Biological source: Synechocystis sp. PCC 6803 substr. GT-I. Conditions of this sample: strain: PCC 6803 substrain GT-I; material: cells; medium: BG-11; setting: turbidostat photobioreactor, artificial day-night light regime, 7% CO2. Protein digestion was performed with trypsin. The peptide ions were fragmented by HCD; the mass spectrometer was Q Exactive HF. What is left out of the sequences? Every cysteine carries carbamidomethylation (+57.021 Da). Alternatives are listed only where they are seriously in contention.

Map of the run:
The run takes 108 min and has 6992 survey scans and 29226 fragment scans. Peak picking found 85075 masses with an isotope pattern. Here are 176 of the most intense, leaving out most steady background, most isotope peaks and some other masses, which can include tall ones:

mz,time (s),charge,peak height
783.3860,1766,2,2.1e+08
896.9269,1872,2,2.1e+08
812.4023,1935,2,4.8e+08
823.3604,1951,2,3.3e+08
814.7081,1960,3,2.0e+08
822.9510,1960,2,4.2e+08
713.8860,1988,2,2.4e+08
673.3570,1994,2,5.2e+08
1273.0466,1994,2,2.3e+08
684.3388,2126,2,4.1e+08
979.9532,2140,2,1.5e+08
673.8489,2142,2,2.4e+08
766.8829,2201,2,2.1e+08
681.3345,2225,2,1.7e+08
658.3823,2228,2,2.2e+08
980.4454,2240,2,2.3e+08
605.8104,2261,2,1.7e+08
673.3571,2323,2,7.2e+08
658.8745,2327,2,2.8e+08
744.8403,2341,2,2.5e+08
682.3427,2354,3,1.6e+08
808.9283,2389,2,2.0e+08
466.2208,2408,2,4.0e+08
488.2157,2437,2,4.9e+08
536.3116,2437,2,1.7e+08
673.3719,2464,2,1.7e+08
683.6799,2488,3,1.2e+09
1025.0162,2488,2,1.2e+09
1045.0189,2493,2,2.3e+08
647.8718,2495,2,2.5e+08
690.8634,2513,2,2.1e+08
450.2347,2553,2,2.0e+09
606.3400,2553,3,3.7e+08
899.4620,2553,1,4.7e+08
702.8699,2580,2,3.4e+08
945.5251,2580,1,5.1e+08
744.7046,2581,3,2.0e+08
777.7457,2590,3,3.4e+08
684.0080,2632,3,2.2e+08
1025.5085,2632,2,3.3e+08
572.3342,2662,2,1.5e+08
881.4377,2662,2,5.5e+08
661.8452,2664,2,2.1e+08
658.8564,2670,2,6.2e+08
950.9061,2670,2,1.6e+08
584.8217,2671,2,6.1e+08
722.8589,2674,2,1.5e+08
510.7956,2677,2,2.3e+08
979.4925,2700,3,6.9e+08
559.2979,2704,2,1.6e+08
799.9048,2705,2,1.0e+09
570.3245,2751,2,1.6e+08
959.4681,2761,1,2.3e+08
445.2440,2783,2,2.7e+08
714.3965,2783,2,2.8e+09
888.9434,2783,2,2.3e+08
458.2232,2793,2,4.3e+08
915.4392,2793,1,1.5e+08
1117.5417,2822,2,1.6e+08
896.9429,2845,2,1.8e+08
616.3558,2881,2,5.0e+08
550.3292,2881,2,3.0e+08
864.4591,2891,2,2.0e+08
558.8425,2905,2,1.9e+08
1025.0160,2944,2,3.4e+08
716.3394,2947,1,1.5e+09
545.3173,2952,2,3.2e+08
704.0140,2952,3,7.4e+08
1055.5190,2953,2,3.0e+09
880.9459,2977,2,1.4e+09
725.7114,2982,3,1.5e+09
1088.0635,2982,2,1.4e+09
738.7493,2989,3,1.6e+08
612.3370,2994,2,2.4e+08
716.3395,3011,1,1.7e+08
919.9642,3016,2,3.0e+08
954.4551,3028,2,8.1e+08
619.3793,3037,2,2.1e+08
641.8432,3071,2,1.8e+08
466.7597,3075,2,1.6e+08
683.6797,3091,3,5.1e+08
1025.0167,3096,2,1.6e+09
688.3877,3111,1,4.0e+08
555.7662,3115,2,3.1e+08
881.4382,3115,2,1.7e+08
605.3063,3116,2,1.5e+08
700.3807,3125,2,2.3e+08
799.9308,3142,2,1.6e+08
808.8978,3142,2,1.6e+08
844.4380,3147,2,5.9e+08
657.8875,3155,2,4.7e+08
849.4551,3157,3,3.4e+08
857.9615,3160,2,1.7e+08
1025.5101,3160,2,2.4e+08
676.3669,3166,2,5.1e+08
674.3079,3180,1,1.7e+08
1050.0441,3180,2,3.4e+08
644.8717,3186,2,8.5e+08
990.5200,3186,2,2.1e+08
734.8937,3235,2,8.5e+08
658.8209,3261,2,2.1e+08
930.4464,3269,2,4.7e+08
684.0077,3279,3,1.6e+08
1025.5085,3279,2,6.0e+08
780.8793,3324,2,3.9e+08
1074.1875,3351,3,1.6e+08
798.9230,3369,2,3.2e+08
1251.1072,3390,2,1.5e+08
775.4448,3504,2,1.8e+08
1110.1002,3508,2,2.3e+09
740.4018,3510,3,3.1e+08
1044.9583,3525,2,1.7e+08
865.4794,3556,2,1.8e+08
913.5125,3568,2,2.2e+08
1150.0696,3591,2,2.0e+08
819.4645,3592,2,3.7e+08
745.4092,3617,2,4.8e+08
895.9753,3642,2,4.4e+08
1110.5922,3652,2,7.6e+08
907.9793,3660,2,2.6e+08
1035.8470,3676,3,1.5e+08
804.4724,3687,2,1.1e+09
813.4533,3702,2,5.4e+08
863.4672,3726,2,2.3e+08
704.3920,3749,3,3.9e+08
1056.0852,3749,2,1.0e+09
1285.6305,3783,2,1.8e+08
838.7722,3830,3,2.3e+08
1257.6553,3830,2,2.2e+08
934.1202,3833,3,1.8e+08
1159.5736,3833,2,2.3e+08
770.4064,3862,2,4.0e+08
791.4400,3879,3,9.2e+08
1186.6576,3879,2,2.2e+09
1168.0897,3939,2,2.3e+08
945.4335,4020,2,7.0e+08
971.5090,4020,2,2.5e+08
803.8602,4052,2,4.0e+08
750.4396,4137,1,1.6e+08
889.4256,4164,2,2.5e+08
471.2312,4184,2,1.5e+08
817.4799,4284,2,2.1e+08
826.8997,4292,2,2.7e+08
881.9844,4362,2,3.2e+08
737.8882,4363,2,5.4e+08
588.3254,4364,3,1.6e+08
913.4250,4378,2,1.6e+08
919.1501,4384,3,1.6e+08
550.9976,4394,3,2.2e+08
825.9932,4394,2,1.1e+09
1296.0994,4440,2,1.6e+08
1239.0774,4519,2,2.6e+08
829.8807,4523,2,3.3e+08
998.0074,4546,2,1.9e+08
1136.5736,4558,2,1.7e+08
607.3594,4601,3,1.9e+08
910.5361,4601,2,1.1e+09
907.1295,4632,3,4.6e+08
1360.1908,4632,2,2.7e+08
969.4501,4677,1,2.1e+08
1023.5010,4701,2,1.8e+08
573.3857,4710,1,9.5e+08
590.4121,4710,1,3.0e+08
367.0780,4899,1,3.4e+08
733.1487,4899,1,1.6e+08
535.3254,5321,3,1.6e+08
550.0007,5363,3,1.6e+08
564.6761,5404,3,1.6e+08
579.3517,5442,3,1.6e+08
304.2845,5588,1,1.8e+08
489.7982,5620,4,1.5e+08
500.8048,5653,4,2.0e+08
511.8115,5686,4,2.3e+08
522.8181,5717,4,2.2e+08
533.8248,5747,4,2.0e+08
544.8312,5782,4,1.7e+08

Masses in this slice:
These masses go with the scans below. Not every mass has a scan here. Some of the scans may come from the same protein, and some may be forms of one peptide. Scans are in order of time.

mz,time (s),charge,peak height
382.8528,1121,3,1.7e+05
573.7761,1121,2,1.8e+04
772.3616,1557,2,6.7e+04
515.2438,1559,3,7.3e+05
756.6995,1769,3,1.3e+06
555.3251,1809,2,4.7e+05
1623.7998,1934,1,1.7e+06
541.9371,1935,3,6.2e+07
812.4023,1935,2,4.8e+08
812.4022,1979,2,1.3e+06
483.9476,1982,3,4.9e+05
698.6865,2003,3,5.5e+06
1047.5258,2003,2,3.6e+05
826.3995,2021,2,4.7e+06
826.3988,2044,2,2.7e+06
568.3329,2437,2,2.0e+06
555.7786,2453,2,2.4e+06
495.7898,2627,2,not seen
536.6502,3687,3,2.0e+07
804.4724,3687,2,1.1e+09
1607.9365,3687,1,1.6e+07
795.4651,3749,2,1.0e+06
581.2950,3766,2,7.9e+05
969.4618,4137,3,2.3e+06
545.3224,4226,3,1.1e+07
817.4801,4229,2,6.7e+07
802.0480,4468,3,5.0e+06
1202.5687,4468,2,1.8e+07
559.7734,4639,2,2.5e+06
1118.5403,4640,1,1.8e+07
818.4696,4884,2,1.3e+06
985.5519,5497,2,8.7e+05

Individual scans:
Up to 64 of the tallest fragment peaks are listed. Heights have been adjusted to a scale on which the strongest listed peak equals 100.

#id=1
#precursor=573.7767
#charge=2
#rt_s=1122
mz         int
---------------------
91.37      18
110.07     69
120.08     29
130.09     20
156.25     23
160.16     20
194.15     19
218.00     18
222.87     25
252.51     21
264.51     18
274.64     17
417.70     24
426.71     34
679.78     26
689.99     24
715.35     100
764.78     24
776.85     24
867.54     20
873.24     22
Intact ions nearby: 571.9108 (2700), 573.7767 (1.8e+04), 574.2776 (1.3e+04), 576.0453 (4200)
Best candidate: FFHSNPQNR, fairly confident
Annotated peaks: 110.07 (immonium H), 120.08 (immonium F), 417.70 (y7-H2O++), 426.71 (y7++), 715.35 (y6)

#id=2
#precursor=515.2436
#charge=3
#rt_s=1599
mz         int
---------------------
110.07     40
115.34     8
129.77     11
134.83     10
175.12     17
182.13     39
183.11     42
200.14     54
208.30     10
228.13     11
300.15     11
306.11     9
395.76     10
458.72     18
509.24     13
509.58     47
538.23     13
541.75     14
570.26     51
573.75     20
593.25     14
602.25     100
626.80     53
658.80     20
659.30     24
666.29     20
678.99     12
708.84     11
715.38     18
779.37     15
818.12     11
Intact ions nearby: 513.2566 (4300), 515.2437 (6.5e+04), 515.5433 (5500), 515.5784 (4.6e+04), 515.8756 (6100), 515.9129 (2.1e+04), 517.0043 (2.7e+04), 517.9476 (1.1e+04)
Best candidate: QVLGN(deam)DHLM(ox)SQER, fairly confident
Annotated peaks: 110.07 (immonium H), 175.12 (y1), 200.14 (a2), 228.13 (b2), 458.72 (y7++), 509.24 (prec-H2O+++), 541.75 (y9-CH4SO++), 570.26 (y10-CH4SO++), 573.75 (y9++), 593.25 (y10-H2O++), 602.25 (y10++), 626.80 (y11-CH4SO++), 658.80 (y11++), 659.30 (y11++ 13C), 666.29 (y5), 715.38 (y6-CH4SO), 779.37 (y6)

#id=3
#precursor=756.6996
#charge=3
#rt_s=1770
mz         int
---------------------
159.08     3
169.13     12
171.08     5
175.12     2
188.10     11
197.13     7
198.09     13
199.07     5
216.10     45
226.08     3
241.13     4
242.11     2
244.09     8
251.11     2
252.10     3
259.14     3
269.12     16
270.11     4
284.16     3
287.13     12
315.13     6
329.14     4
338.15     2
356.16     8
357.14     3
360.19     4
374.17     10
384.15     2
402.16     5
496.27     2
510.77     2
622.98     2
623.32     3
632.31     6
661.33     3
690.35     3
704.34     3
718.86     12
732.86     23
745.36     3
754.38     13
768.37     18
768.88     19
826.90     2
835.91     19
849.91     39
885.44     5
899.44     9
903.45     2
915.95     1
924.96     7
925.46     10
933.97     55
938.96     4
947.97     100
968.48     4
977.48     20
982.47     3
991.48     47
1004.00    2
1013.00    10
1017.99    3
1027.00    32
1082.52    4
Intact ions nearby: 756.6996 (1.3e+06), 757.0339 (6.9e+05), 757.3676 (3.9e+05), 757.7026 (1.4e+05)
Best candidate: none found

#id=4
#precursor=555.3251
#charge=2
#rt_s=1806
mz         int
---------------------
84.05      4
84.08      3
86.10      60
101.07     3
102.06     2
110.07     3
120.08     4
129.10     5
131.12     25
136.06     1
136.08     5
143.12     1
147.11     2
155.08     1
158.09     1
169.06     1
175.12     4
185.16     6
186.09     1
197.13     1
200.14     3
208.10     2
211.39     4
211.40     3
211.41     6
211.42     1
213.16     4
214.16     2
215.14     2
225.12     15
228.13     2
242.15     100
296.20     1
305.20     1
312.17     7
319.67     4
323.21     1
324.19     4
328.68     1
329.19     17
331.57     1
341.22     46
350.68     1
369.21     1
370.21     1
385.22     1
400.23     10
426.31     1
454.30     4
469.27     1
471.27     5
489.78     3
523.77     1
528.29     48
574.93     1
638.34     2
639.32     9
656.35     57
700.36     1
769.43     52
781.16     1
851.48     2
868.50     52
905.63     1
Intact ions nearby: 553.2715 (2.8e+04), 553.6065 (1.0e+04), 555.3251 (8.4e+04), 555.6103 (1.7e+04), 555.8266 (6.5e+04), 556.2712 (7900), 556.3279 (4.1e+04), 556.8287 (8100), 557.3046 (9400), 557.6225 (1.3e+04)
Best candidate: LQVIQGAAPGR, confident
Annotated peaks: 84.05 (immonium Q-NH3), 86.10 (immonium L/I), 101.07 (immonium Q), 155.08 (int(PG)), 158.09 (y1-NH3), 175.12 (y1), 185.16 (int(VI-CO)), 186.09 (int(QG)), 200.14 (int(QV-CO)), 213.16 (int(VI)), 214.16 (a2), 225.12 (b2-NH3), 228.13 (int(QV)), 242.15 (b2), 312.17 (y3-NH3), 323.21 (b3-H2O), 324.19 (b3-NH3), 328.68 (y7++), 329.19 (y3), 341.22 (b3), 370.21 (int(IQGA)), 385.22 (y8++), 400.23 (y4), 426.31 (a4), 454.30 (b4), 469.27 (int(QVIQ)), 471.27 (y5), 528.29 (y6), 639.32 (y7-NH3), 656.35 (y7), 769.43 (y8), 851.48 (y9-NH3), 868.50 (y9)

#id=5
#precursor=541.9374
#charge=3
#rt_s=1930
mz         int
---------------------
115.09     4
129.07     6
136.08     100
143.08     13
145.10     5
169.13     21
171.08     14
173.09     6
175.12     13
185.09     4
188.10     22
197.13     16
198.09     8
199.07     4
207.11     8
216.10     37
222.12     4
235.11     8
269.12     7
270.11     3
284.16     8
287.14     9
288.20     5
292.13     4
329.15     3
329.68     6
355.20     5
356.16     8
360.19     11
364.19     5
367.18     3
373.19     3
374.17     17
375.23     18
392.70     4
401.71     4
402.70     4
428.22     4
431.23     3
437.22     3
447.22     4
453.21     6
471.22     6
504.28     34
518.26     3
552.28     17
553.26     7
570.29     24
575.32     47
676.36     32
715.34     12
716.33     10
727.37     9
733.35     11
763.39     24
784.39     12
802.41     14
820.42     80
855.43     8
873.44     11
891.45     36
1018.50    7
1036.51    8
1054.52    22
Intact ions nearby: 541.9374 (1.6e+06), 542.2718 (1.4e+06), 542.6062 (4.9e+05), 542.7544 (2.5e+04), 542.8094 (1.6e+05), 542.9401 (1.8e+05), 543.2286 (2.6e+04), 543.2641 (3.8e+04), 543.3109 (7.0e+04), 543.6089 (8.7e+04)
Best candidate: NTASPVYAGSTAESLR, confident
Annotated peaks: 129.07 (int(AG)), 136.08 (immonium Y), 145.10 (int(TA-CO)), 169.13 (int(PV-CO)), 173.09 (int(TA)), 175.12 (y1), 185.09 (int(SP)), 188.10 (a2), 197.13 (int(PV)), 198.09 (b2-H2O), 199.07 (b2-NH3), 207.11 (int(YA-CO)), 216.10 (b2), 235.11 (int(YA)), 269.12 (b3-H2O), 270.11 (b3-NH3), 284.16 (int(SPV)), 287.14 (b3), 288.20 (y2), 292.13 (int(YAG)), 329.68 (y6-H2O++), 355.20 (int(ASPV)), 356.16 (b4-H2O), 360.19 (int(PVY)), 373.19 (y7-H2O++), 374.17 (b4), 375.23 (y3), 401.71 (y8-H2O++), 437.22 (y9-H2O++), 447.22 (int(SPVY)), 453.21 (b5-H2O), 471.22 (b5), 504.28 (y4), 552.28 (b6-H2O), 553.26 (b6-NH3), 570.29 (b6), 575.32 (y5), 676.36 (y6), 715.34 (b7-H2O), 716.33 (b7-NH3), 733.35 (b7), 763.39 (y7), 802.41 (y8-H2O), 820.42 (y8), 873.44 (y9-H2O), 891.45 (y9), 1036.51 (y10-H2O), 1054.52 (y10)

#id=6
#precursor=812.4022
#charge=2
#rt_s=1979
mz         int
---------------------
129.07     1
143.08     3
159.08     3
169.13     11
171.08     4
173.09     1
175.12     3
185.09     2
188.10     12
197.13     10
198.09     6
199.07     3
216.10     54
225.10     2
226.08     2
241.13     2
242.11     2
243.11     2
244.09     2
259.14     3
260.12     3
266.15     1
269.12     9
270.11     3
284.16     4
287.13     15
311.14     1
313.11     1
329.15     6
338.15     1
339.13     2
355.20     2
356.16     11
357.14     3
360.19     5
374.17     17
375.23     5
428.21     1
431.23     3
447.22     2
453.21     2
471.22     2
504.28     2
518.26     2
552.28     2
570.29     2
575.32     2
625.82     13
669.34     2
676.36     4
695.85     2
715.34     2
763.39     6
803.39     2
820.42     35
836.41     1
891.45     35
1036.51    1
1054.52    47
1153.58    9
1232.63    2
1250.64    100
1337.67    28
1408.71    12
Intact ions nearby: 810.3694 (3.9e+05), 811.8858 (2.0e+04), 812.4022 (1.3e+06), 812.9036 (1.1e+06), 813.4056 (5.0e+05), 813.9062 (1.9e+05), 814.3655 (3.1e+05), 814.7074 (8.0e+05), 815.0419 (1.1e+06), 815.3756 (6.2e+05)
The same neutral mass as scan 5, in a different charge state. Shared peaks include scan 5's y3, y4, y5, y6, y7, y8, y9 and y10.
Best candidate: NTASPVYAGSTAESLR, confident
Annotated peaks: 129.07 (int(AG)), 159.08 (int(AS)), 169.13 (int(PV-CO)), 173.09 (int(TA)), 175.12 (y1), 185.09 (int(SP)), 188.10 (a2), 197.13 (int(PV)), 198.09 (b2-H2O), 199.07 (b2-NH3), 216.10 (b2), 242.11 (int(TAS-H2O)), 259.14 (a3), 260.12 (int(TAS)), 266.15 (int(SPV-H2O)), 269.12 (b3-H2O), 270.11 (b3-NH3), 284.16 (int(SPV)), 287.13 (b3), 355.20 (int(ASPV)), 356.16 (b4-H2O), 357.14 (b4-NH3), 360.19 (int(PVY)), 374.17 (b4), 375.23 (y3), 431.23 (int(PVYA)), 447.22 (int(SPVY)), 453.21 (b5-H2O), 471.22 (b5), 504.28 (y4), 552.28 (b6-H2O), 570.29 (b6), 575.32 (y5), 625.82 (y12++), 669.34 (y13++), 676.36 (y6), 695.85 (y14-H2O++), 715.34 (b7-H2O), 763.39 (y7), 803.39 (prec-H2O++), 820.42 (y8), 891.45 (y9), 1036.51 (y10-H2O), 1054.52 (y10), 1153.58 (y11), 1232.63 (y12-H2O), 1250.64 (y12), 1337.67 (y13), 1408.71 (y14)

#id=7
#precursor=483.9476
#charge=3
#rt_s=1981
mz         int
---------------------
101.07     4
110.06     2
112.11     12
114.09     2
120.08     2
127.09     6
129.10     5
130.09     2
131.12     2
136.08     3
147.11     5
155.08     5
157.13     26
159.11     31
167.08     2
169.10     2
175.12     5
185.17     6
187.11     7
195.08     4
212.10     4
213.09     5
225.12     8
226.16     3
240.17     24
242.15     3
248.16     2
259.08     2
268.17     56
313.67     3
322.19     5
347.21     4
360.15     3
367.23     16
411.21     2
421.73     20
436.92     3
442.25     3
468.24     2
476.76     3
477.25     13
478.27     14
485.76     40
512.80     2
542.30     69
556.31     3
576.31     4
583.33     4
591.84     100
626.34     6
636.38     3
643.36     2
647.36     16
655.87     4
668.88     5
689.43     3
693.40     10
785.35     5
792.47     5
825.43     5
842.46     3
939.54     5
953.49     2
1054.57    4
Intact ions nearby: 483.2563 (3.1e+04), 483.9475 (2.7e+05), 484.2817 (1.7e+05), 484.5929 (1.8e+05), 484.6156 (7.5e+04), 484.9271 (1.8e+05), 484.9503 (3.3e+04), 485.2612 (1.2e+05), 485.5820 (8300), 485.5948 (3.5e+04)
Best candidate: (+26)-LQVIQGAAPGRGTR, leaning
Annotated peaks: 101.07 (immonium Q), 112.11 (a1), 127.09 (int(PG-CO)), 155.08 (int(PG)), 169.10 (int(AP)), 175.12 (y1), 240.17 (a2), 242.15 (int(IQ)), 268.17 (b2), 313.67 (y6-NH3++), 322.19 (y6++), 367.23 (b3), 421.73 (y9++), 476.76 (y10-H2O++), 477.25 (y10-NH3++), 478.27 (prec-NH3+++), 485.76 (y10++), 542.30 (y11++), 583.33 (y12-NH3++), 591.84 (y12++), 626.34 (y6-NH3), 643.36 (y6), 647.36 (y13-NH3++), 655.87 (y13++), 825.43 (y9-NH3), 842.46 (y9), 953.49 (y10-NH3)

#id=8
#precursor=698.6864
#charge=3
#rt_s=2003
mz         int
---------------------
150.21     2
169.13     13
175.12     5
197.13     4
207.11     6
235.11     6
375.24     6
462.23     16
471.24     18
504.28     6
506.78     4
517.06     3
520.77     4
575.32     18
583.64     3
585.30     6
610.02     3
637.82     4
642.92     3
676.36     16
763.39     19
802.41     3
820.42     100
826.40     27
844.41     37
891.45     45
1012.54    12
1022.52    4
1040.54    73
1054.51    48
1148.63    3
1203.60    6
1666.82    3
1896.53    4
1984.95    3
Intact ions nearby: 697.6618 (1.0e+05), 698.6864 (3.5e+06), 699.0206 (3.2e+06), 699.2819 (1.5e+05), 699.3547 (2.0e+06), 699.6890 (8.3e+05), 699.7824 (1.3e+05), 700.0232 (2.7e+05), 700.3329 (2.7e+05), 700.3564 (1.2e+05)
Relative to scan 5, this peptide measures about 470.25 Da heavier. The peaks in common include that scan's y3, y4, y5, y6, y7, y8, y9 and y10. Moved by the same mass: that scan's b4 to 844.41 (b8 here), b6 to 1040.54 (b10 here), b7 to 1203.60 (b11 here).
Best candidate: ELARN(deam)TASPVYAGSTAESLR, fairly confident
Annotated peaks: 169.13 (int(PV-CO)), 175.12 (y1), 197.13 (int(PV)), 207.11 (int(YA-CO)), 235.11 (int(YA)), 375.24 (y3), 462.23 (b9-H2O++), 471.24 (b9++), 504.28 (y4), 520.77 (b10++), 575.32 (y5), 585.30 (b5), 637.82 (b12++), 676.36 (y6), 763.39 (y7), 802.41 (y8-H2O), 820.42 (y8), 826.40 (b8-H2O), 844.41 (b8), 891.45 (y9), 1012.54 (a10), 1022.52 (b10-H2O), 1040.54 (b10), 1054.51 (y10), 1203.60 (b11)

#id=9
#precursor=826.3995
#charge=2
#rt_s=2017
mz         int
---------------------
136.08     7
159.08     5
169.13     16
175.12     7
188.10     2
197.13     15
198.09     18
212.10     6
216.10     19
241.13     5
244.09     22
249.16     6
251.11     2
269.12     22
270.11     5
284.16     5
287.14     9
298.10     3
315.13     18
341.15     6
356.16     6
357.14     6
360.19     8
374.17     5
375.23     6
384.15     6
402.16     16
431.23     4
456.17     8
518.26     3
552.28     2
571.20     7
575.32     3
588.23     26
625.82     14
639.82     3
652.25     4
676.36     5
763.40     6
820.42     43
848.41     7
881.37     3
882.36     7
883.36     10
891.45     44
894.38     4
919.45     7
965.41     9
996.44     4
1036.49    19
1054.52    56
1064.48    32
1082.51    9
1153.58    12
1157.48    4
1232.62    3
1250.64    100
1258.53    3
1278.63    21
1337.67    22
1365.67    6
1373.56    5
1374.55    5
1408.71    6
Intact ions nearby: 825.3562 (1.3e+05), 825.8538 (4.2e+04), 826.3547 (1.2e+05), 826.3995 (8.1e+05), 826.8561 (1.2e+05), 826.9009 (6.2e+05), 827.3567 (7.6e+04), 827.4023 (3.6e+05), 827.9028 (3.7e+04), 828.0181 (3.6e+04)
Against scan 5, this peptide measures about 27.99 Da heavier. Recurring here: scan 5's y1, y3, y5, y6, y7, y8, y9 and y10. Moved by the same mass: scan 5's b4 to 402.16.
Best candidate: NTAS(fo)PVYAGSTAESLR, fairly confident
Annotated peaks: 136.08 (immonium Y), 169.13 (int(PV-CO)), 175.12 (y1), 188.10 (a2), 197.13 (int(PV)), 198.09 (b2-H2O), 216.10 (b2), 269.12 (b3-H2O), 270.11 (b3-NH3), 287.14 (b3), 360.19 (int(PVY)), 374.17 (a4), 375.23 (y3), 384.15 (b4-H2O), 402.16 (b4), 431.23 (int(PVYA)), 575.32 (y5), 625.82 (y12++), 676.36 (y6), 763.40 (y7), 820.42 (y8), 891.45 (y9), 1054.52 (y10), 1153.58 (y11), 1232.62 (y12-H2O), 1250.64 (y12), 1365.67 (y13)

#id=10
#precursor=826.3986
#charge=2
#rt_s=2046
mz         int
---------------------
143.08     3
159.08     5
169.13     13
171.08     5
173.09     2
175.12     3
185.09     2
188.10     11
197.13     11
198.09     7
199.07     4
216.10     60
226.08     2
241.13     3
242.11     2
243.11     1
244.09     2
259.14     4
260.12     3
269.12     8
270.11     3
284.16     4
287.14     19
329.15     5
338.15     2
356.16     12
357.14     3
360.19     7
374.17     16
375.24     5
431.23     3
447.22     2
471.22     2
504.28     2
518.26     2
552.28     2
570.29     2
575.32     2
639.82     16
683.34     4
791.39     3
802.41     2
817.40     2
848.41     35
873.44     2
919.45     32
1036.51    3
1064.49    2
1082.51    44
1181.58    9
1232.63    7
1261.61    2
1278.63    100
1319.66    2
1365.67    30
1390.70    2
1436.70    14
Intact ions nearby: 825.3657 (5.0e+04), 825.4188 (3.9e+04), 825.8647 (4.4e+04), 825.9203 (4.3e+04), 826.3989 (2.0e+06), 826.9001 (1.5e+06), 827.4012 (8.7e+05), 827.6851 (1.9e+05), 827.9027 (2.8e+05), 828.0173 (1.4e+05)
The same precursor as scan 9 and at about the same time. A modification may sit on another residue here, which would move the fragments between the two sites. Shared peaks include that scan's b2, b3, y1, y3, y5 and y13.
Best candidate: NTASPVYAGS(fo)TAESLR, tentative; or NTASPVYAGST(fo)AESLR, doubtful
Same sequence; the site is what is uncertain.
Annotated peaks (best match): 159.08 (int(AS)), 169.13 (int(PV-CO)), 173.09 (int(TA)), 175.12 (y1), 185.09 (int(SP)), 188.10 (a2), 197.13 (int(PV)), 198.09 (b2-H2O), 199.07 (b2-NH3), 216.10 (b2), 226.08 (int(AGS(fo)-H2O)), 242.11 (int(TAS-H2O)), 244.09 (int(AGS(fo))), 259.14 (a3), 260.12 (int(TAS)), 269.12 (b3-H2O), 270.11 (b3-NH3), 284.16 (int(SPV)), 287.14 (b3), 356.16 (b4-H2O), 357.14 (b4-NH3), 360.19 (int(PVY)), 374.17 (b4), 375.24 (y3), 431.23 (int(PVYA)), 447.22 (int(SPVY)), 471.22 (b5), 504.28 (y4), 552.28 (b6-H2O), 570.29 (b6), 575.32 (y5), 639.82 (y12++), 683.34 (y13++), 791.39 (y7), 817.40 (prec-H2O++), 848.41 (y8), 919.45 (y9), 1064.49 (y10-H2O), 1082.51 (y10), 1181.58 (y11), 1261.61 (y12-NH3), 1278.63 (y12), 1365.67 (y13), 1436.70 (y14)

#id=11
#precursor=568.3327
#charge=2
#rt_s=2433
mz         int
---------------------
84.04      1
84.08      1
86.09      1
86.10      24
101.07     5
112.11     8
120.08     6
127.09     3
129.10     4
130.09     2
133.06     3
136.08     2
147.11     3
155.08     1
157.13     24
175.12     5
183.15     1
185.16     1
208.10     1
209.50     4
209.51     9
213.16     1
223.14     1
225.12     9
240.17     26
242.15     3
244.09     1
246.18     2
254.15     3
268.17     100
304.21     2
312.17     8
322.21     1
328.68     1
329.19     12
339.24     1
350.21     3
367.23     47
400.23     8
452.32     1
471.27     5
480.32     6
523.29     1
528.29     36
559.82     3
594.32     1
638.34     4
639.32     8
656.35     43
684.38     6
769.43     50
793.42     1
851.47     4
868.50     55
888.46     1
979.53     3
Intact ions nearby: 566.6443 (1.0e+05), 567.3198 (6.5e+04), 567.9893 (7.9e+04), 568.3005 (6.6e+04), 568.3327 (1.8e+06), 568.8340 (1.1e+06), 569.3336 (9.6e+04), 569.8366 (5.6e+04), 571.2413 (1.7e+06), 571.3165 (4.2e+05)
Compared with scan 4, this peptide measures about 26.02 Da heavier. Recurring here: scan 4's y3, y4, y5, y6, y7, y7++, y8 and y9. Moved by the same mass: that scan's b2 to 268.17, b3 to 367.23, b4 to 480.32.
Best candidate: (+26)-LQVIQGAAPGR, fairly confident
Annotated peaks: 84.04 (immonium Q-NH3), 86.10 (immonium L/I), 101.07 (immonium Q), 112.11 (a1), 127.09 (int(PG-CO)), 155.08 (int(PG)), 175.12 (y1), 185.16 (int(VI-CO)), 213.16 (int(VI)), 240.17 (a2), 242.15 (int(IQ)), 268.17 (b2), 312.17 (y3-NH3), 328.68 (y7++), 329.19 (y3), 339.24 (a3), 350.21 (b3-NH3), 367.23 (b3), 400.23 (y4), 452.32 (a4), 471.27 (y5), 480.32 (b4), 528.29 (y6), 559.82 (prec-NH3++), 639.32 (y7-NH3), 656.35 (y7), 769.43 (y8), 851.47 (y9-NH3), 868.50 (y9), 979.53 (y10-NH3)

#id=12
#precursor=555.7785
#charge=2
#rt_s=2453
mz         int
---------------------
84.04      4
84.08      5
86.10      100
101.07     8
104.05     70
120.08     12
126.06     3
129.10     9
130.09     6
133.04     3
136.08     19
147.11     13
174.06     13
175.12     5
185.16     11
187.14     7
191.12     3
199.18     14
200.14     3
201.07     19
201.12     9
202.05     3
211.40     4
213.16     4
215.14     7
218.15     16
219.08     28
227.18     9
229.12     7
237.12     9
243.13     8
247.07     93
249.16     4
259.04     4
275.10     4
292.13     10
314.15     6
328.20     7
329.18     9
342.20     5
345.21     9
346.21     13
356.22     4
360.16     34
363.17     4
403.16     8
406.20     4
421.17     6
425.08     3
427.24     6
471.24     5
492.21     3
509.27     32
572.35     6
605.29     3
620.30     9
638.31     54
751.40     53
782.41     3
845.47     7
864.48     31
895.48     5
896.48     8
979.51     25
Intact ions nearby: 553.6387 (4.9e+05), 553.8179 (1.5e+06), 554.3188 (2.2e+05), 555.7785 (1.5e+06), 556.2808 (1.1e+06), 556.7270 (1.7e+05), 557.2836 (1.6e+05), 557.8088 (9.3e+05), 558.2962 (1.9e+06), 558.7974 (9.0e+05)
Best candidate: MDLLEYQAK, confident
Annotated peaks: 84.04 (immonium E-H2O), 84.08 (immonium K-NH3), 86.10 (immonium L/I), 101.07 (immonium Q), 104.05 (immonium M), 129.10 (y1-H2O), 130.09 (y1-NH3), 136.08 (immonium Y), 147.11 (y1), 199.18 (int(LL-CO)), 200.14 (y2-H2O), 201.12 (y2-NH3), 215.14 (int(LE-CO)), 218.15 (y2), 219.08 (a2), 227.18 (int(LL)), 229.12 (int(DL)), 243.13 (int(LE)), 247.07 (b2), 292.13 (int(YQ)), 328.20 (y3-H2O), 329.18 (y3-NH3), 342.20 (int(DLL)), 346.21 (y3), 356.22 (int(LLE)), 360.16 (b3), 363.17 (int(YQA)), 403.16 (int(EYQ-H2O)), 406.20 (int(LEY)), 421.17 (int(EYQ)), 471.24 (int(DLLE)), 492.21 (int(EYQA)), 509.27 (y4), 620.30 (y5-H2O), 638.31 (y5), 751.40 (y6), 864.48 (y7), 979.51 (y8)

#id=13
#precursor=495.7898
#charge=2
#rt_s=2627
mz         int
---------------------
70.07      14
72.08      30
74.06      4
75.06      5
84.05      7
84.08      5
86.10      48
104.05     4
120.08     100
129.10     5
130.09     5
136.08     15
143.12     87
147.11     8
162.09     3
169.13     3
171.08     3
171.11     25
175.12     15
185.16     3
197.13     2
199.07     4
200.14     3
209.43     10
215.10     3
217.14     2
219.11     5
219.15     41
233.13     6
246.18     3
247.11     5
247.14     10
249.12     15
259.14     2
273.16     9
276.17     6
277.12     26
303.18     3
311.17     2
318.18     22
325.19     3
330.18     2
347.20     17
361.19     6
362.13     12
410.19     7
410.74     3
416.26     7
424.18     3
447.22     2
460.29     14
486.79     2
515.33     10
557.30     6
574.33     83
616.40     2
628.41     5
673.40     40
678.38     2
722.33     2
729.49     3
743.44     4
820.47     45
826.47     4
Best candidate: GIFVNLATR, confident
Annotated peaks: 72.08 (immonium V), 74.06 (immonium T), 86.10 (immonium L/I), 120.08 (immonium F), 143.12 (a2), 171.11 (b2), 175.12 (y1), 219.15 (int(FV-CO)), 247.14 (int(FV)), 259.14 (y2-NH3), 276.17 (y2), 318.18 (b3), 330.18 (y3-NH3), 347.20 (y3), 361.19 (int(FVN)), 410.74 (y7++), 460.29 (y4), 486.79 (prec-H2O++), 557.30 (y5-NH3), 574.33 (y5), 673.40 (y6), 820.47 (y7)

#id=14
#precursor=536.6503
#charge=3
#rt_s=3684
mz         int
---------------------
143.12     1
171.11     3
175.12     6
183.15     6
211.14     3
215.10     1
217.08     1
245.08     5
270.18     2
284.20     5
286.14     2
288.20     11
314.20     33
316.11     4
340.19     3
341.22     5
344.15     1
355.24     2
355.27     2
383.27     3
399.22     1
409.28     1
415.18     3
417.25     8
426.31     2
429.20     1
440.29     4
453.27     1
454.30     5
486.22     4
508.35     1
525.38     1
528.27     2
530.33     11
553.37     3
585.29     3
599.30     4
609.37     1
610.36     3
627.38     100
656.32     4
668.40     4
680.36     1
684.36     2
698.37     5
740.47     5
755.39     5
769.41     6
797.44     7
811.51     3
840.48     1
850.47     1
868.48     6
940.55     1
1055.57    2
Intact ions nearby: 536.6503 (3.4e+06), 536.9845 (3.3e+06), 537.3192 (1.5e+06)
Best candidate: LGIVAVDEAIPLELR, confident
Annotated peaks: 143.12 (a2), 171.11 (b2), 175.12 (y1), 183.15 (int(IP-CO)), 211.14 (int(IP)), 215.10 (int(VD)), 217.08 (int(DE-CO)), 245.08 (int(DE)), 270.18 (int(GIV)), 284.20 (b3), 286.14 (int(AVD)), 288.20 (y2), 314.20 (y5++), 316.11 (int(DEA)), 340.19 (int(PLE)), 341.22 (int(GIVA)), 344.15 (int(VDE)), 355.27 (a4), 383.27 (b4), 415.18 (int(AVDE)), 417.25 (y3), 426.31 (a5), 429.20 (int(DEAI)), 453.27 (int(IPLE)), 454.30 (b5), 525.38 (a6), 530.33 (y4), 553.37 (b6), 609.37 (y5-H2O), 610.36 (y5-NH3), 627.38 (y5), 668.40 (b7), 740.47 (y6), 797.44 (b8), 811.51 (y7), 840.48 (a9), 850.47 (b9-H2O), 868.48 (b9), 940.55 (y8), 1055.57 (y9)

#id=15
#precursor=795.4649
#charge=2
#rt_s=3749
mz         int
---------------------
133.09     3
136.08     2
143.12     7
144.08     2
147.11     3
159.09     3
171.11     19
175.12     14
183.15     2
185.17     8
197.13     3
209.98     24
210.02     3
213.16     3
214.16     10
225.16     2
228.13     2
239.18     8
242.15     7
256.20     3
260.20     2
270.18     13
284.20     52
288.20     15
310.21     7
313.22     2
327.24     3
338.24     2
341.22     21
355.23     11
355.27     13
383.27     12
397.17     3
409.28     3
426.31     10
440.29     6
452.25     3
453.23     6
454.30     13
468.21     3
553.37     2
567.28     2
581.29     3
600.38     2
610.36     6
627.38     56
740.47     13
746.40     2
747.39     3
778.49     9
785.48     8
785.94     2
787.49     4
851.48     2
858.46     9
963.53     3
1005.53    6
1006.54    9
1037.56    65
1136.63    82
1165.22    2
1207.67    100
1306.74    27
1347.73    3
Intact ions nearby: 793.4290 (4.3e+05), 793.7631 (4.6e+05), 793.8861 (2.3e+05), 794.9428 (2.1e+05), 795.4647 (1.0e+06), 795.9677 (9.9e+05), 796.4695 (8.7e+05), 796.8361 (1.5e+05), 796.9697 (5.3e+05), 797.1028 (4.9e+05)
Compared with scan 14, the neutral mass is about 18.01 Da lighter. The peaks in common include scan 14's b3, b4, b5, b6, y1, y2, y5 and y6. Shifted by that mass: scan 14's y9 to 1037.56.
Best candidate: LGIVAVD(-h2o)EAIPLELR, leaning; or LGIVAVDE(-h2o)AIPLELR, doubtful
Same sequence; the site is what is uncertain.
Annotated peaks (best match): 143.12 (a2), 171.11 (b2), 175.12 (y1), 185.17 (int(IV-CO)), 213.16 (int(IV)), 256.20 (a3), 270.18 (int(GIV)), 284.20 (b3), 288.20 (y2), 341.22 (int(GIVA)), 355.27 (a4), 383.27 (b4), 397.17 (int(AVD(-h2o)E)), 426.31 (a5), 454.30 (b5), 553.37 (b6), 610.36 (y5-NH3), 627.38 (y5), 740.47 (y6), 1037.56 (y9), 1136.63 (y10), 1207.67 (y11), 1306.74 (y12)

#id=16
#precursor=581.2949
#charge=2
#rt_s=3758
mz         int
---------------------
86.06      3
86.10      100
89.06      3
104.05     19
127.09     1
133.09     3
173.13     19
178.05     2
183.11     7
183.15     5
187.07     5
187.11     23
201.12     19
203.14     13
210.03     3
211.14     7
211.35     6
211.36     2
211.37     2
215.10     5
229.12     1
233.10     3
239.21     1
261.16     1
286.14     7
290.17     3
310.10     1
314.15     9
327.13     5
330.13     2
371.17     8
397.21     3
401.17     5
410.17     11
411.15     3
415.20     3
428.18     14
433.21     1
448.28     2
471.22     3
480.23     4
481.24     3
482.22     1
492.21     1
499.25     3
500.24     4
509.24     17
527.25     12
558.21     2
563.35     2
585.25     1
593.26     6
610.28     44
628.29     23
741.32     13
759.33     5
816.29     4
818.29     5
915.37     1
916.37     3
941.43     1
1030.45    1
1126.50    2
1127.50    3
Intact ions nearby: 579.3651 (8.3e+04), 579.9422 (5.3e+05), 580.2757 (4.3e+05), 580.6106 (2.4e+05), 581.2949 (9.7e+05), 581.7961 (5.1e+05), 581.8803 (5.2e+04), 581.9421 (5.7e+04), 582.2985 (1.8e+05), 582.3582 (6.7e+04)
Best candidate: (+26)-QGDTVTMISLA, fairly confident
Annotated peaks: 86.10 (immonium L/I), 104.05 (immonium M), 127.09 (a1), 173.13 (int(TV-CO)), 183.11 (int(TV-H2O)), 201.12 (int(TV)), 203.14 (y2), 233.10 (int(TM)), 290.17 (y3), 310.10 (b3-NH3), 327.13 (b3), 410.17 (b4-H2O), 411.15 (b4-NH3), 428.18 (b4), 433.21 (int(TVTM)), 499.25 (a5), 509.24 (b5-H2O), 527.25 (b5), 610.28 (b6-H2O), 628.29 (b6), 741.32 (b7-H2O), 759.33 (b7), 941.43 (b9-H2O)

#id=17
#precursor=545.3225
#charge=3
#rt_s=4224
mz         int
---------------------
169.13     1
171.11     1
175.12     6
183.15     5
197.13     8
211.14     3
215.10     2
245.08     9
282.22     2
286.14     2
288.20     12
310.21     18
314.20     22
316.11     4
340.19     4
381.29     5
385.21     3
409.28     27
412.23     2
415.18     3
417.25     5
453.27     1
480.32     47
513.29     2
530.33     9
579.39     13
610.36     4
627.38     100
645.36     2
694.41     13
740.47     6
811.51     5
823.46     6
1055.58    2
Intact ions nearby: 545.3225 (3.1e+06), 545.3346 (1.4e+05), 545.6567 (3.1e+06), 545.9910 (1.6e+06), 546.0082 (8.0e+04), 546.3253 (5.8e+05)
Against scan 14, the neutral mass is about 26.02 Da heavier. The peaks in common include that scan's y2, y3, y4, y5, y5++, y6, y7 and y9. Shifted by that mass: scan 14's b2 to 197.13, b3 to 310.21, b4 to 409.28, b5 to 480.32, b6 to 579.39.
Best candidate: (+26)-LGIVAVDEAIPLELR, fairly confident
Annotated peaks: 169.13 (a2), 171.11 (int(GI)), 175.12 (y1), 183.15 (int(IP-CO)), 197.13 (b2), 211.14 (int(IP)), 215.10 (int(VD)), 245.08 (int(DE)), 282.22 (a3), 286.14 (int(AVD)), 288.20 (y2), 310.21 (b3), 314.20 (y5++), 316.11 (int(DEA)), 340.19 (int(PLE)), 381.29 (a4), 385.21 (int(VAVD)), 409.28 (b4), 415.18 (int(AVDE)), 417.25 (y3), 453.27 (int(IPLE)), 480.32 (b5), 530.33 (y4), 579.39 (b6), 610.36 (y5-NH3), 627.38 (y5), 694.41 (b7), 740.47 (y6), 811.51 (y7), 823.46 (b8), 1055.58 (y9)

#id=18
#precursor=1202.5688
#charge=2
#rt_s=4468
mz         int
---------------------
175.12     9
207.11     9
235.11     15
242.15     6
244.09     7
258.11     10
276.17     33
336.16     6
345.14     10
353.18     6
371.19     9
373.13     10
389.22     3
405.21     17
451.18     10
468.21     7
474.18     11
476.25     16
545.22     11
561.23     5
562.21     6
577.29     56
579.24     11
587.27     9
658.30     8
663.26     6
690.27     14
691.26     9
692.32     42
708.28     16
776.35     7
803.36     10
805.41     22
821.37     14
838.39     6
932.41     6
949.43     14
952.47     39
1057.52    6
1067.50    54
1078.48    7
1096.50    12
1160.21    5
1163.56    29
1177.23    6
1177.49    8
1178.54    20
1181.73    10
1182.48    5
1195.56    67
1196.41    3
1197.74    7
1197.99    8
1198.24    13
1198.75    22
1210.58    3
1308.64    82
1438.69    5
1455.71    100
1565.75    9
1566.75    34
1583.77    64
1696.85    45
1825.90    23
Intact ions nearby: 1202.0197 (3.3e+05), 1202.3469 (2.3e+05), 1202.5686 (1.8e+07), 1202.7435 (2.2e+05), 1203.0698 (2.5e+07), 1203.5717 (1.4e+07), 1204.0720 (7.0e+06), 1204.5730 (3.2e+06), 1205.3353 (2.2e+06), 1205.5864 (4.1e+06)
Best candidate: YATDQELQFLQDFLDTAETR, confident
Annotated peaks: 175.12 (y1), 207.11 (a2), 235.11 (b2), 242.15 (int(LQ)), 244.09 (int(DQ)), 258.11 (int(QE)), 276.17 (y2), 336.16 (b3), 345.14 (int(TDQ)), 353.18 (int(QEL-H2O)), 371.19 (int(QEL)), 373.13 (int(DQE)), 389.22 (int(LQF)), 405.21 (y3), 451.18 (b4), 474.18 (int(TDQE)), 476.25 (y4), 561.23 (b5-H2O), 562.21 (b5-NH3), 577.29 (y5), 579.24 (b5), 690.27 (b6-H2O), 691.26 (b6-NH3), 692.32 (y6), 708.28 (b6), 803.36 (b7-H2O), 805.41 (y7), 821.37 (b7), 932.41 (b8-NH3), 949.43 (b8), 952.47 (y8), 1067.50 (y9), 1078.48 (b9-H2O), 1096.50 (b9), 1178.54 (y10-NH3), 1195.56 (y10), 1308.64 (y11), 1438.69 (y12-NH3), 1455.71 (y12), 1565.75 (y13-H2O), 1566.75 (y13-NH3), 1583.77 (y13), 1696.85 (y14), 1825.90 (y15)

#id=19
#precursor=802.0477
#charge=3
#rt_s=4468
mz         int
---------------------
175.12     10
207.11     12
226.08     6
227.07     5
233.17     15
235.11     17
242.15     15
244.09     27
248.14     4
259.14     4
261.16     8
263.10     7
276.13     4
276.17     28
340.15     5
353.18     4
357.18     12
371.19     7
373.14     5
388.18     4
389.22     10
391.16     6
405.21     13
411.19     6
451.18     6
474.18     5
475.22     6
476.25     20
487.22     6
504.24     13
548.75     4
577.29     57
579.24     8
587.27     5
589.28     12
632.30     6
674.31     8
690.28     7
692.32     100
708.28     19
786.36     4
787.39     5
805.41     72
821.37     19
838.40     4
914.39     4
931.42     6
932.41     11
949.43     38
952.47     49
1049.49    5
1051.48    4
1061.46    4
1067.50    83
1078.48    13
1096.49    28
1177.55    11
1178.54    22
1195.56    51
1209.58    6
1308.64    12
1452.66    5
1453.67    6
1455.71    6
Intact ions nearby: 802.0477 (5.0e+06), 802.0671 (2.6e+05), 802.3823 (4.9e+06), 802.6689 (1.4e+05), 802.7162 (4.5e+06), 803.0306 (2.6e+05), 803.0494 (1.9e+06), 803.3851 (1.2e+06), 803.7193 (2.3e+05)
Same neutral mass as scan 18, at another charge and at about the same time. Shared peaks include scan 18's y5, y6, y7, y8, y9, y10, y11 and y12.
Best candidate: YATDQELQFLQDFLDTAETR, confident
Annotated peaks: 175.12 (y1), 207.11 (a2), 233.17 (int(FL-CO)), 235.11 (b2), 242.15 (int(LQ)), 244.09 (int(DQ)), 248.14 (int(QF-CO)), 259.14 (y2-NH3), 261.16 (int(FL)), 263.10 (int(DF)), 276.13 (int(QF)), 276.17 (y2), 353.18 (int(QEL-H2O)), 357.18 (int(LQD)), 371.19 (int(QEL)), 373.14 (int(DQE)), 388.18 (y3-NH3), 389.22 (int(LQF)), 391.16 (int(QDF)), 405.21 (y3), 451.18 (b4), 474.18 (int(TDQE)), 476.25 (y4), 504.24 (int(FLQD)), 577.29 (y5), 579.24 (b5), 589.28 (y10-H2O++), 674.31 (y6-H2O), 690.28 (b6-H2O), 692.32 (y6), 708.28 (b6), 787.39 (y7-H2O), 805.41 (y7), 821.37 (b7), 931.42 (b8-H2O), 949.43 (b8), 952.47 (y8), 1049.49 (y9-H2O), 1067.50 (y9), 1078.48 (b9-H2O), 1096.49 (b9), 1177.55 (y10-H2O), 1178.54 (y10-NH3), 1195.56 (y10), 1209.58 (b10), 1308.64 (y11), 1452.66 (b12), 1453.67 (b12 13C), 1455.71 (y12)

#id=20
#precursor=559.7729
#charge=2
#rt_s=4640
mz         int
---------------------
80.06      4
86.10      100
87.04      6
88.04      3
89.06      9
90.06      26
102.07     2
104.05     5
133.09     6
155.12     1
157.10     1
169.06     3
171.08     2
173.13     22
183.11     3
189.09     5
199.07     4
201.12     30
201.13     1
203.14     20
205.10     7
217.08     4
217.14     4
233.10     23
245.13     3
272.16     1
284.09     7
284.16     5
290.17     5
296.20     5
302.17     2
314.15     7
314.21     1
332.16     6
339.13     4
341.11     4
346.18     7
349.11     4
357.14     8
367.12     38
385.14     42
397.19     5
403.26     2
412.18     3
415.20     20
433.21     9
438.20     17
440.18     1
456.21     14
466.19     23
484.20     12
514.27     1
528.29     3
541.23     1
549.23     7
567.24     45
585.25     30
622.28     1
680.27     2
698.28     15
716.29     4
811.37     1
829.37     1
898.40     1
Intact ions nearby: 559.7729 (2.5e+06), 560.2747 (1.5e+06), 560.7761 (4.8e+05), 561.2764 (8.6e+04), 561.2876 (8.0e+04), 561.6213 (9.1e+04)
Compared with scan 16, this peptide measures about 43.04 Da lighter. The peaks in common include scan 16's y2 and y3. Shifted by that mass: scan 16's b3 to 284.09, b4 to 385.14, b5 to 484.20, b6 to 585.25, b7 to 716.29.
Best candidate: (pyro)-QGDTVTMISLA, confident
Annotated peaks: 86.10 (immonium L/I), 88.04 (immonium D), 90.06 (y1), 104.05 (immonium M), 169.06 (b2), 173.13 (int(TV-CO)), 183.11 (int(TV-H2O)), 189.09 (int(DT-CO)), 199.07 (int(DT-H2O)), 201.12 (int(TV)), 203.14 (y2), 205.10 (int(TM-CO)), 217.08 (int(DT)), 217.14 (int(MI-CO)), 233.10 (int(TM)), 245.13 (int(MI)), 272.16 (y3-H2O), 284.09 (b3), 284.16 (int(TVT-H2O)), 290.17 (y3), 296.20 (int(ISL-H2O)), 302.17 (int(TVT)), 314.15 (int(VTM-H2O)), 314.21 (int(ISL)), 332.16 (int(VTM)), 346.18 (int(TMI)), 357.14 (a4), 367.12 (b4-H2O), 385.14 (b4), 403.26 (y4), 433.21 (int(TVTM)), 456.21 (a5), 466.19 (b5-H2O), 484.20 (b5), 567.24 (b6-H2O), 585.25 (b6), 698.28 (b7-H2O), 716.29 (b7), 811.37 (b8-H2O), 829.37 (b8), 898.40 (b9-H2O)

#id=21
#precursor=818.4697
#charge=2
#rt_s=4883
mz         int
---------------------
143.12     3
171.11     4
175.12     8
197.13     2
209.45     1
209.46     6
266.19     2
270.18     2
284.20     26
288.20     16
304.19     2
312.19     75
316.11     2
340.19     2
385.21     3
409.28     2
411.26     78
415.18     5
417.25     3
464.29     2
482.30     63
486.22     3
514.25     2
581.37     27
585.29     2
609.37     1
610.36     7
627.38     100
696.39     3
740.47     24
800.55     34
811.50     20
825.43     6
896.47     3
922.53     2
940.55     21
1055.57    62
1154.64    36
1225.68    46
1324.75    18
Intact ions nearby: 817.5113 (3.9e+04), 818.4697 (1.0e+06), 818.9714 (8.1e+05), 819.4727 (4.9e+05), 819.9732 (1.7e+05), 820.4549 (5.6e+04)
Relative to scan 14, this peptide measures about 28.00 Da heavier. Recurring here: scan 14's y1, y2, y3, y5, y6, y7, y8 and y9. Shifted by that mass: that scan's b3 to 312.19, b4 to 411.26, b5 to 482.30, b6 to 581.37, b7 to 696.39.
Best candidate: (fo)-LGIVAVDEAIPLELR, fairly confident
Annotated peaks: 171.11 (a2), 175.12 (y1), 270.18 (int(GIV)), 284.20 (a3), 288.20 (y2), 312.19 (b3), 316.11 (int(DEA)), 340.19 (int(PLE)), 385.21 (int(VAVD)), 411.26 (b4), 415.18 (int(AVDE)), 417.25 (y3), 464.29 (b5-H2O), 482.30 (b5), 581.37 (b6), 609.37 (y5-H2O), 610.36 (y5-NH3), 627.38 (y5), 696.39 (b7), 740.47 (y6), 811.50 (y7), 825.43 (b8), 896.47 (b9), 922.53 (y8-H2O), 940.55 (y8), 1055.57 (y9), 1154.64 (y10), 1225.68 (y11), 1324.75 (y12)

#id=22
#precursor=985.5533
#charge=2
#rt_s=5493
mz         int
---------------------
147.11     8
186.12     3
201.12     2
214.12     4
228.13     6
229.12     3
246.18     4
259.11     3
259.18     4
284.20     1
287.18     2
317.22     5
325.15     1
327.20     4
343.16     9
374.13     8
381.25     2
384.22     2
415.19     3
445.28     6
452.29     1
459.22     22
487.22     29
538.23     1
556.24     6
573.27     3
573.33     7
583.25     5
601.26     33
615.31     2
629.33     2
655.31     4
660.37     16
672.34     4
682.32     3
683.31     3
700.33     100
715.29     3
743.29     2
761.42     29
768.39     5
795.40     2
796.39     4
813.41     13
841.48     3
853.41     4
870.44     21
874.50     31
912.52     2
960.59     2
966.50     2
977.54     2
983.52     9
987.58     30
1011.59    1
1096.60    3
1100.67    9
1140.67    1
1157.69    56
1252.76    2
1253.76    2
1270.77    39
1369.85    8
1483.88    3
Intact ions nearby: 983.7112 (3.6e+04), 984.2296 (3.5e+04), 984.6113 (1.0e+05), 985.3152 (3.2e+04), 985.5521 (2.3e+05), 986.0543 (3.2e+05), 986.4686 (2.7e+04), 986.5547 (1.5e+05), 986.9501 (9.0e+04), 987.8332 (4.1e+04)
Best candidate: (pyro)-QFDLNVLGLLLTSQQAVK, confident
Annotated peaks: 147.11 (y1), 186.12 (int(NV-CO)), 201.12 (int(DL-CO)), 214.12 (int(NV)), 228.13 (int(LN)), 229.12 (int(DL)), 246.18 (y2), 259.11 (b2), 284.20 (int(LGL)), 317.22 (y3), 327.20 (int(LNV)), 343.16 (int(DLN)), 374.13 (b3), 384.22 (int(NVLG)), 415.19 (int(SQQA)), 445.28 (y4), 459.22 (a4), 487.22 (b4), 573.27 (a5), 573.33 (y5), 583.25 (b5-H2O), 601.26 (b5), 660.37 (y6), 672.34 (a6), 682.32 (b6-H2O), 700.33 (b6), 761.42 (y7), 795.40 (b7-H2O), 796.39 (b7-NH3), 813.41 (b7), 853.41 (b8-NH3), 870.44 (b8), 874.50 (y8), 966.50 (b9-NH3), 983.52 (b9), 987.58 (y9), 1096.60 (b10), 1100.67 (y10), 1140.67 (y11-NH3), 1157.69 (y11), 1252.76 (y12-H2O), 1253.76 (y12-NH3), 1270.77 (y12), 1369.85 (y13), 1483.88 (y14)

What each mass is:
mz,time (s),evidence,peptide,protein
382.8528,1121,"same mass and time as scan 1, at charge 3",FFHSNPQNR,cpcC2
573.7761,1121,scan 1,FFHSNPQNR,cpcC2
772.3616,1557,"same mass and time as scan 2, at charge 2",QVLGN(deam)DHLM(ox)SQER,cpcC2
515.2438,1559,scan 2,QVLGN(deam)DHLM(ox)SQER,cpcC2
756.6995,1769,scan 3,unknown,-
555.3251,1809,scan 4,LQVIQGAAPGR,cpcC2
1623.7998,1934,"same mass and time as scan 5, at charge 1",NTASPVYAGSTAESLR,cpcC2
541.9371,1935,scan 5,NTASPVYAGSTAESLR,cpcC2
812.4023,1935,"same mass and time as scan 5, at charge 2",NTASPVYAGSTAESLR,cpcC2
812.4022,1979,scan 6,NTASPVYAGSTAESLR,cpcC2
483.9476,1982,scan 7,(+26)-LQVIQGAAPGRGTR (uncertain),"cpcC2, if the peptide is right"
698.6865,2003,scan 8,ELARN(deam)TASPVYAGSTAESLR,cpcC2
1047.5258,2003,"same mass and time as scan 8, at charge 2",ELARN(deam)TASPVYAGSTAESLR,cpcC2
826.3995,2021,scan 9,NTAS(fo)PVYAGSTAESLR,cpcC2
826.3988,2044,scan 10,NTASPVYAGS(fo)TAESLR (site uncertain),cpcC2
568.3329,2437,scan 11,(+26)-LQVIQGAAPGR,cpcC2
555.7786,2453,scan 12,MDLLEYQAK,sucC
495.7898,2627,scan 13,GIFVNLATR,sucC
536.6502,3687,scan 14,LGIVAVDEAIPLELR,cpcC2
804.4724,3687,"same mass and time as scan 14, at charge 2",LGIVAVDEAIPLELR,cpcC2
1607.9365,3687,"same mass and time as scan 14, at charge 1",LGIVAVDEAIPLELR,cpcC2
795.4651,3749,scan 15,LGIVAVD(-h2o)EAIPLELR (site uncertain),cpcC2
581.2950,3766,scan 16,(+26)-QGDTVTMISLA,cpcC2
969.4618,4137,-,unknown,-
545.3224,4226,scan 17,(+26)-LGIVAVDEAIPLELR,cpcC2
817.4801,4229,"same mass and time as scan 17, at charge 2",(+26)-LGIVAVDEAIPLELR,cpcC2
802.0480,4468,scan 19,YATDQELQFLQDFLDTAETR,Slr0149 protein (P74448)
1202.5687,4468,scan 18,YATDQELQFLQDFLDTAETR,Slr0149 protein (P74448)
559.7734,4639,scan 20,(pyro)-QGDTVTMISLA,cpcC2
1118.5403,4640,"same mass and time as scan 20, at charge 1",(pyro)-QGDTVTMISLA,cpcC2
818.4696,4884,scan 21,(fo)-LGIVAVDEAIPLELR,cpcC2
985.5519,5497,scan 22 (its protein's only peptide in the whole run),(pyro)-QFDLNVLGLLLTSQQAVK,Sll5079 protein (Q6ZEQ1) (rests on one peptide)

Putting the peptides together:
- Scans 1, 2, 4, 5, 6, 8, 9, 10, 11, 14, 15, 16, 17, 20 and 21: 7 peptides of Phycobilisome 32.1 kDa linker polypeptide, phycocyanin-associated, rod 2 (cpcC2, P73204). These scans cover residues 10-24, 42-54, 86-94, 193-212, 225-235 and 263-273 of its 273 residues. Scan 7 may belong here too.
- Scans 12 and 13: 2 peptides of Succinate--CoA ligase (sucC, P72927). These scans cover residues 1-9 and 292-300 of its 401 residues.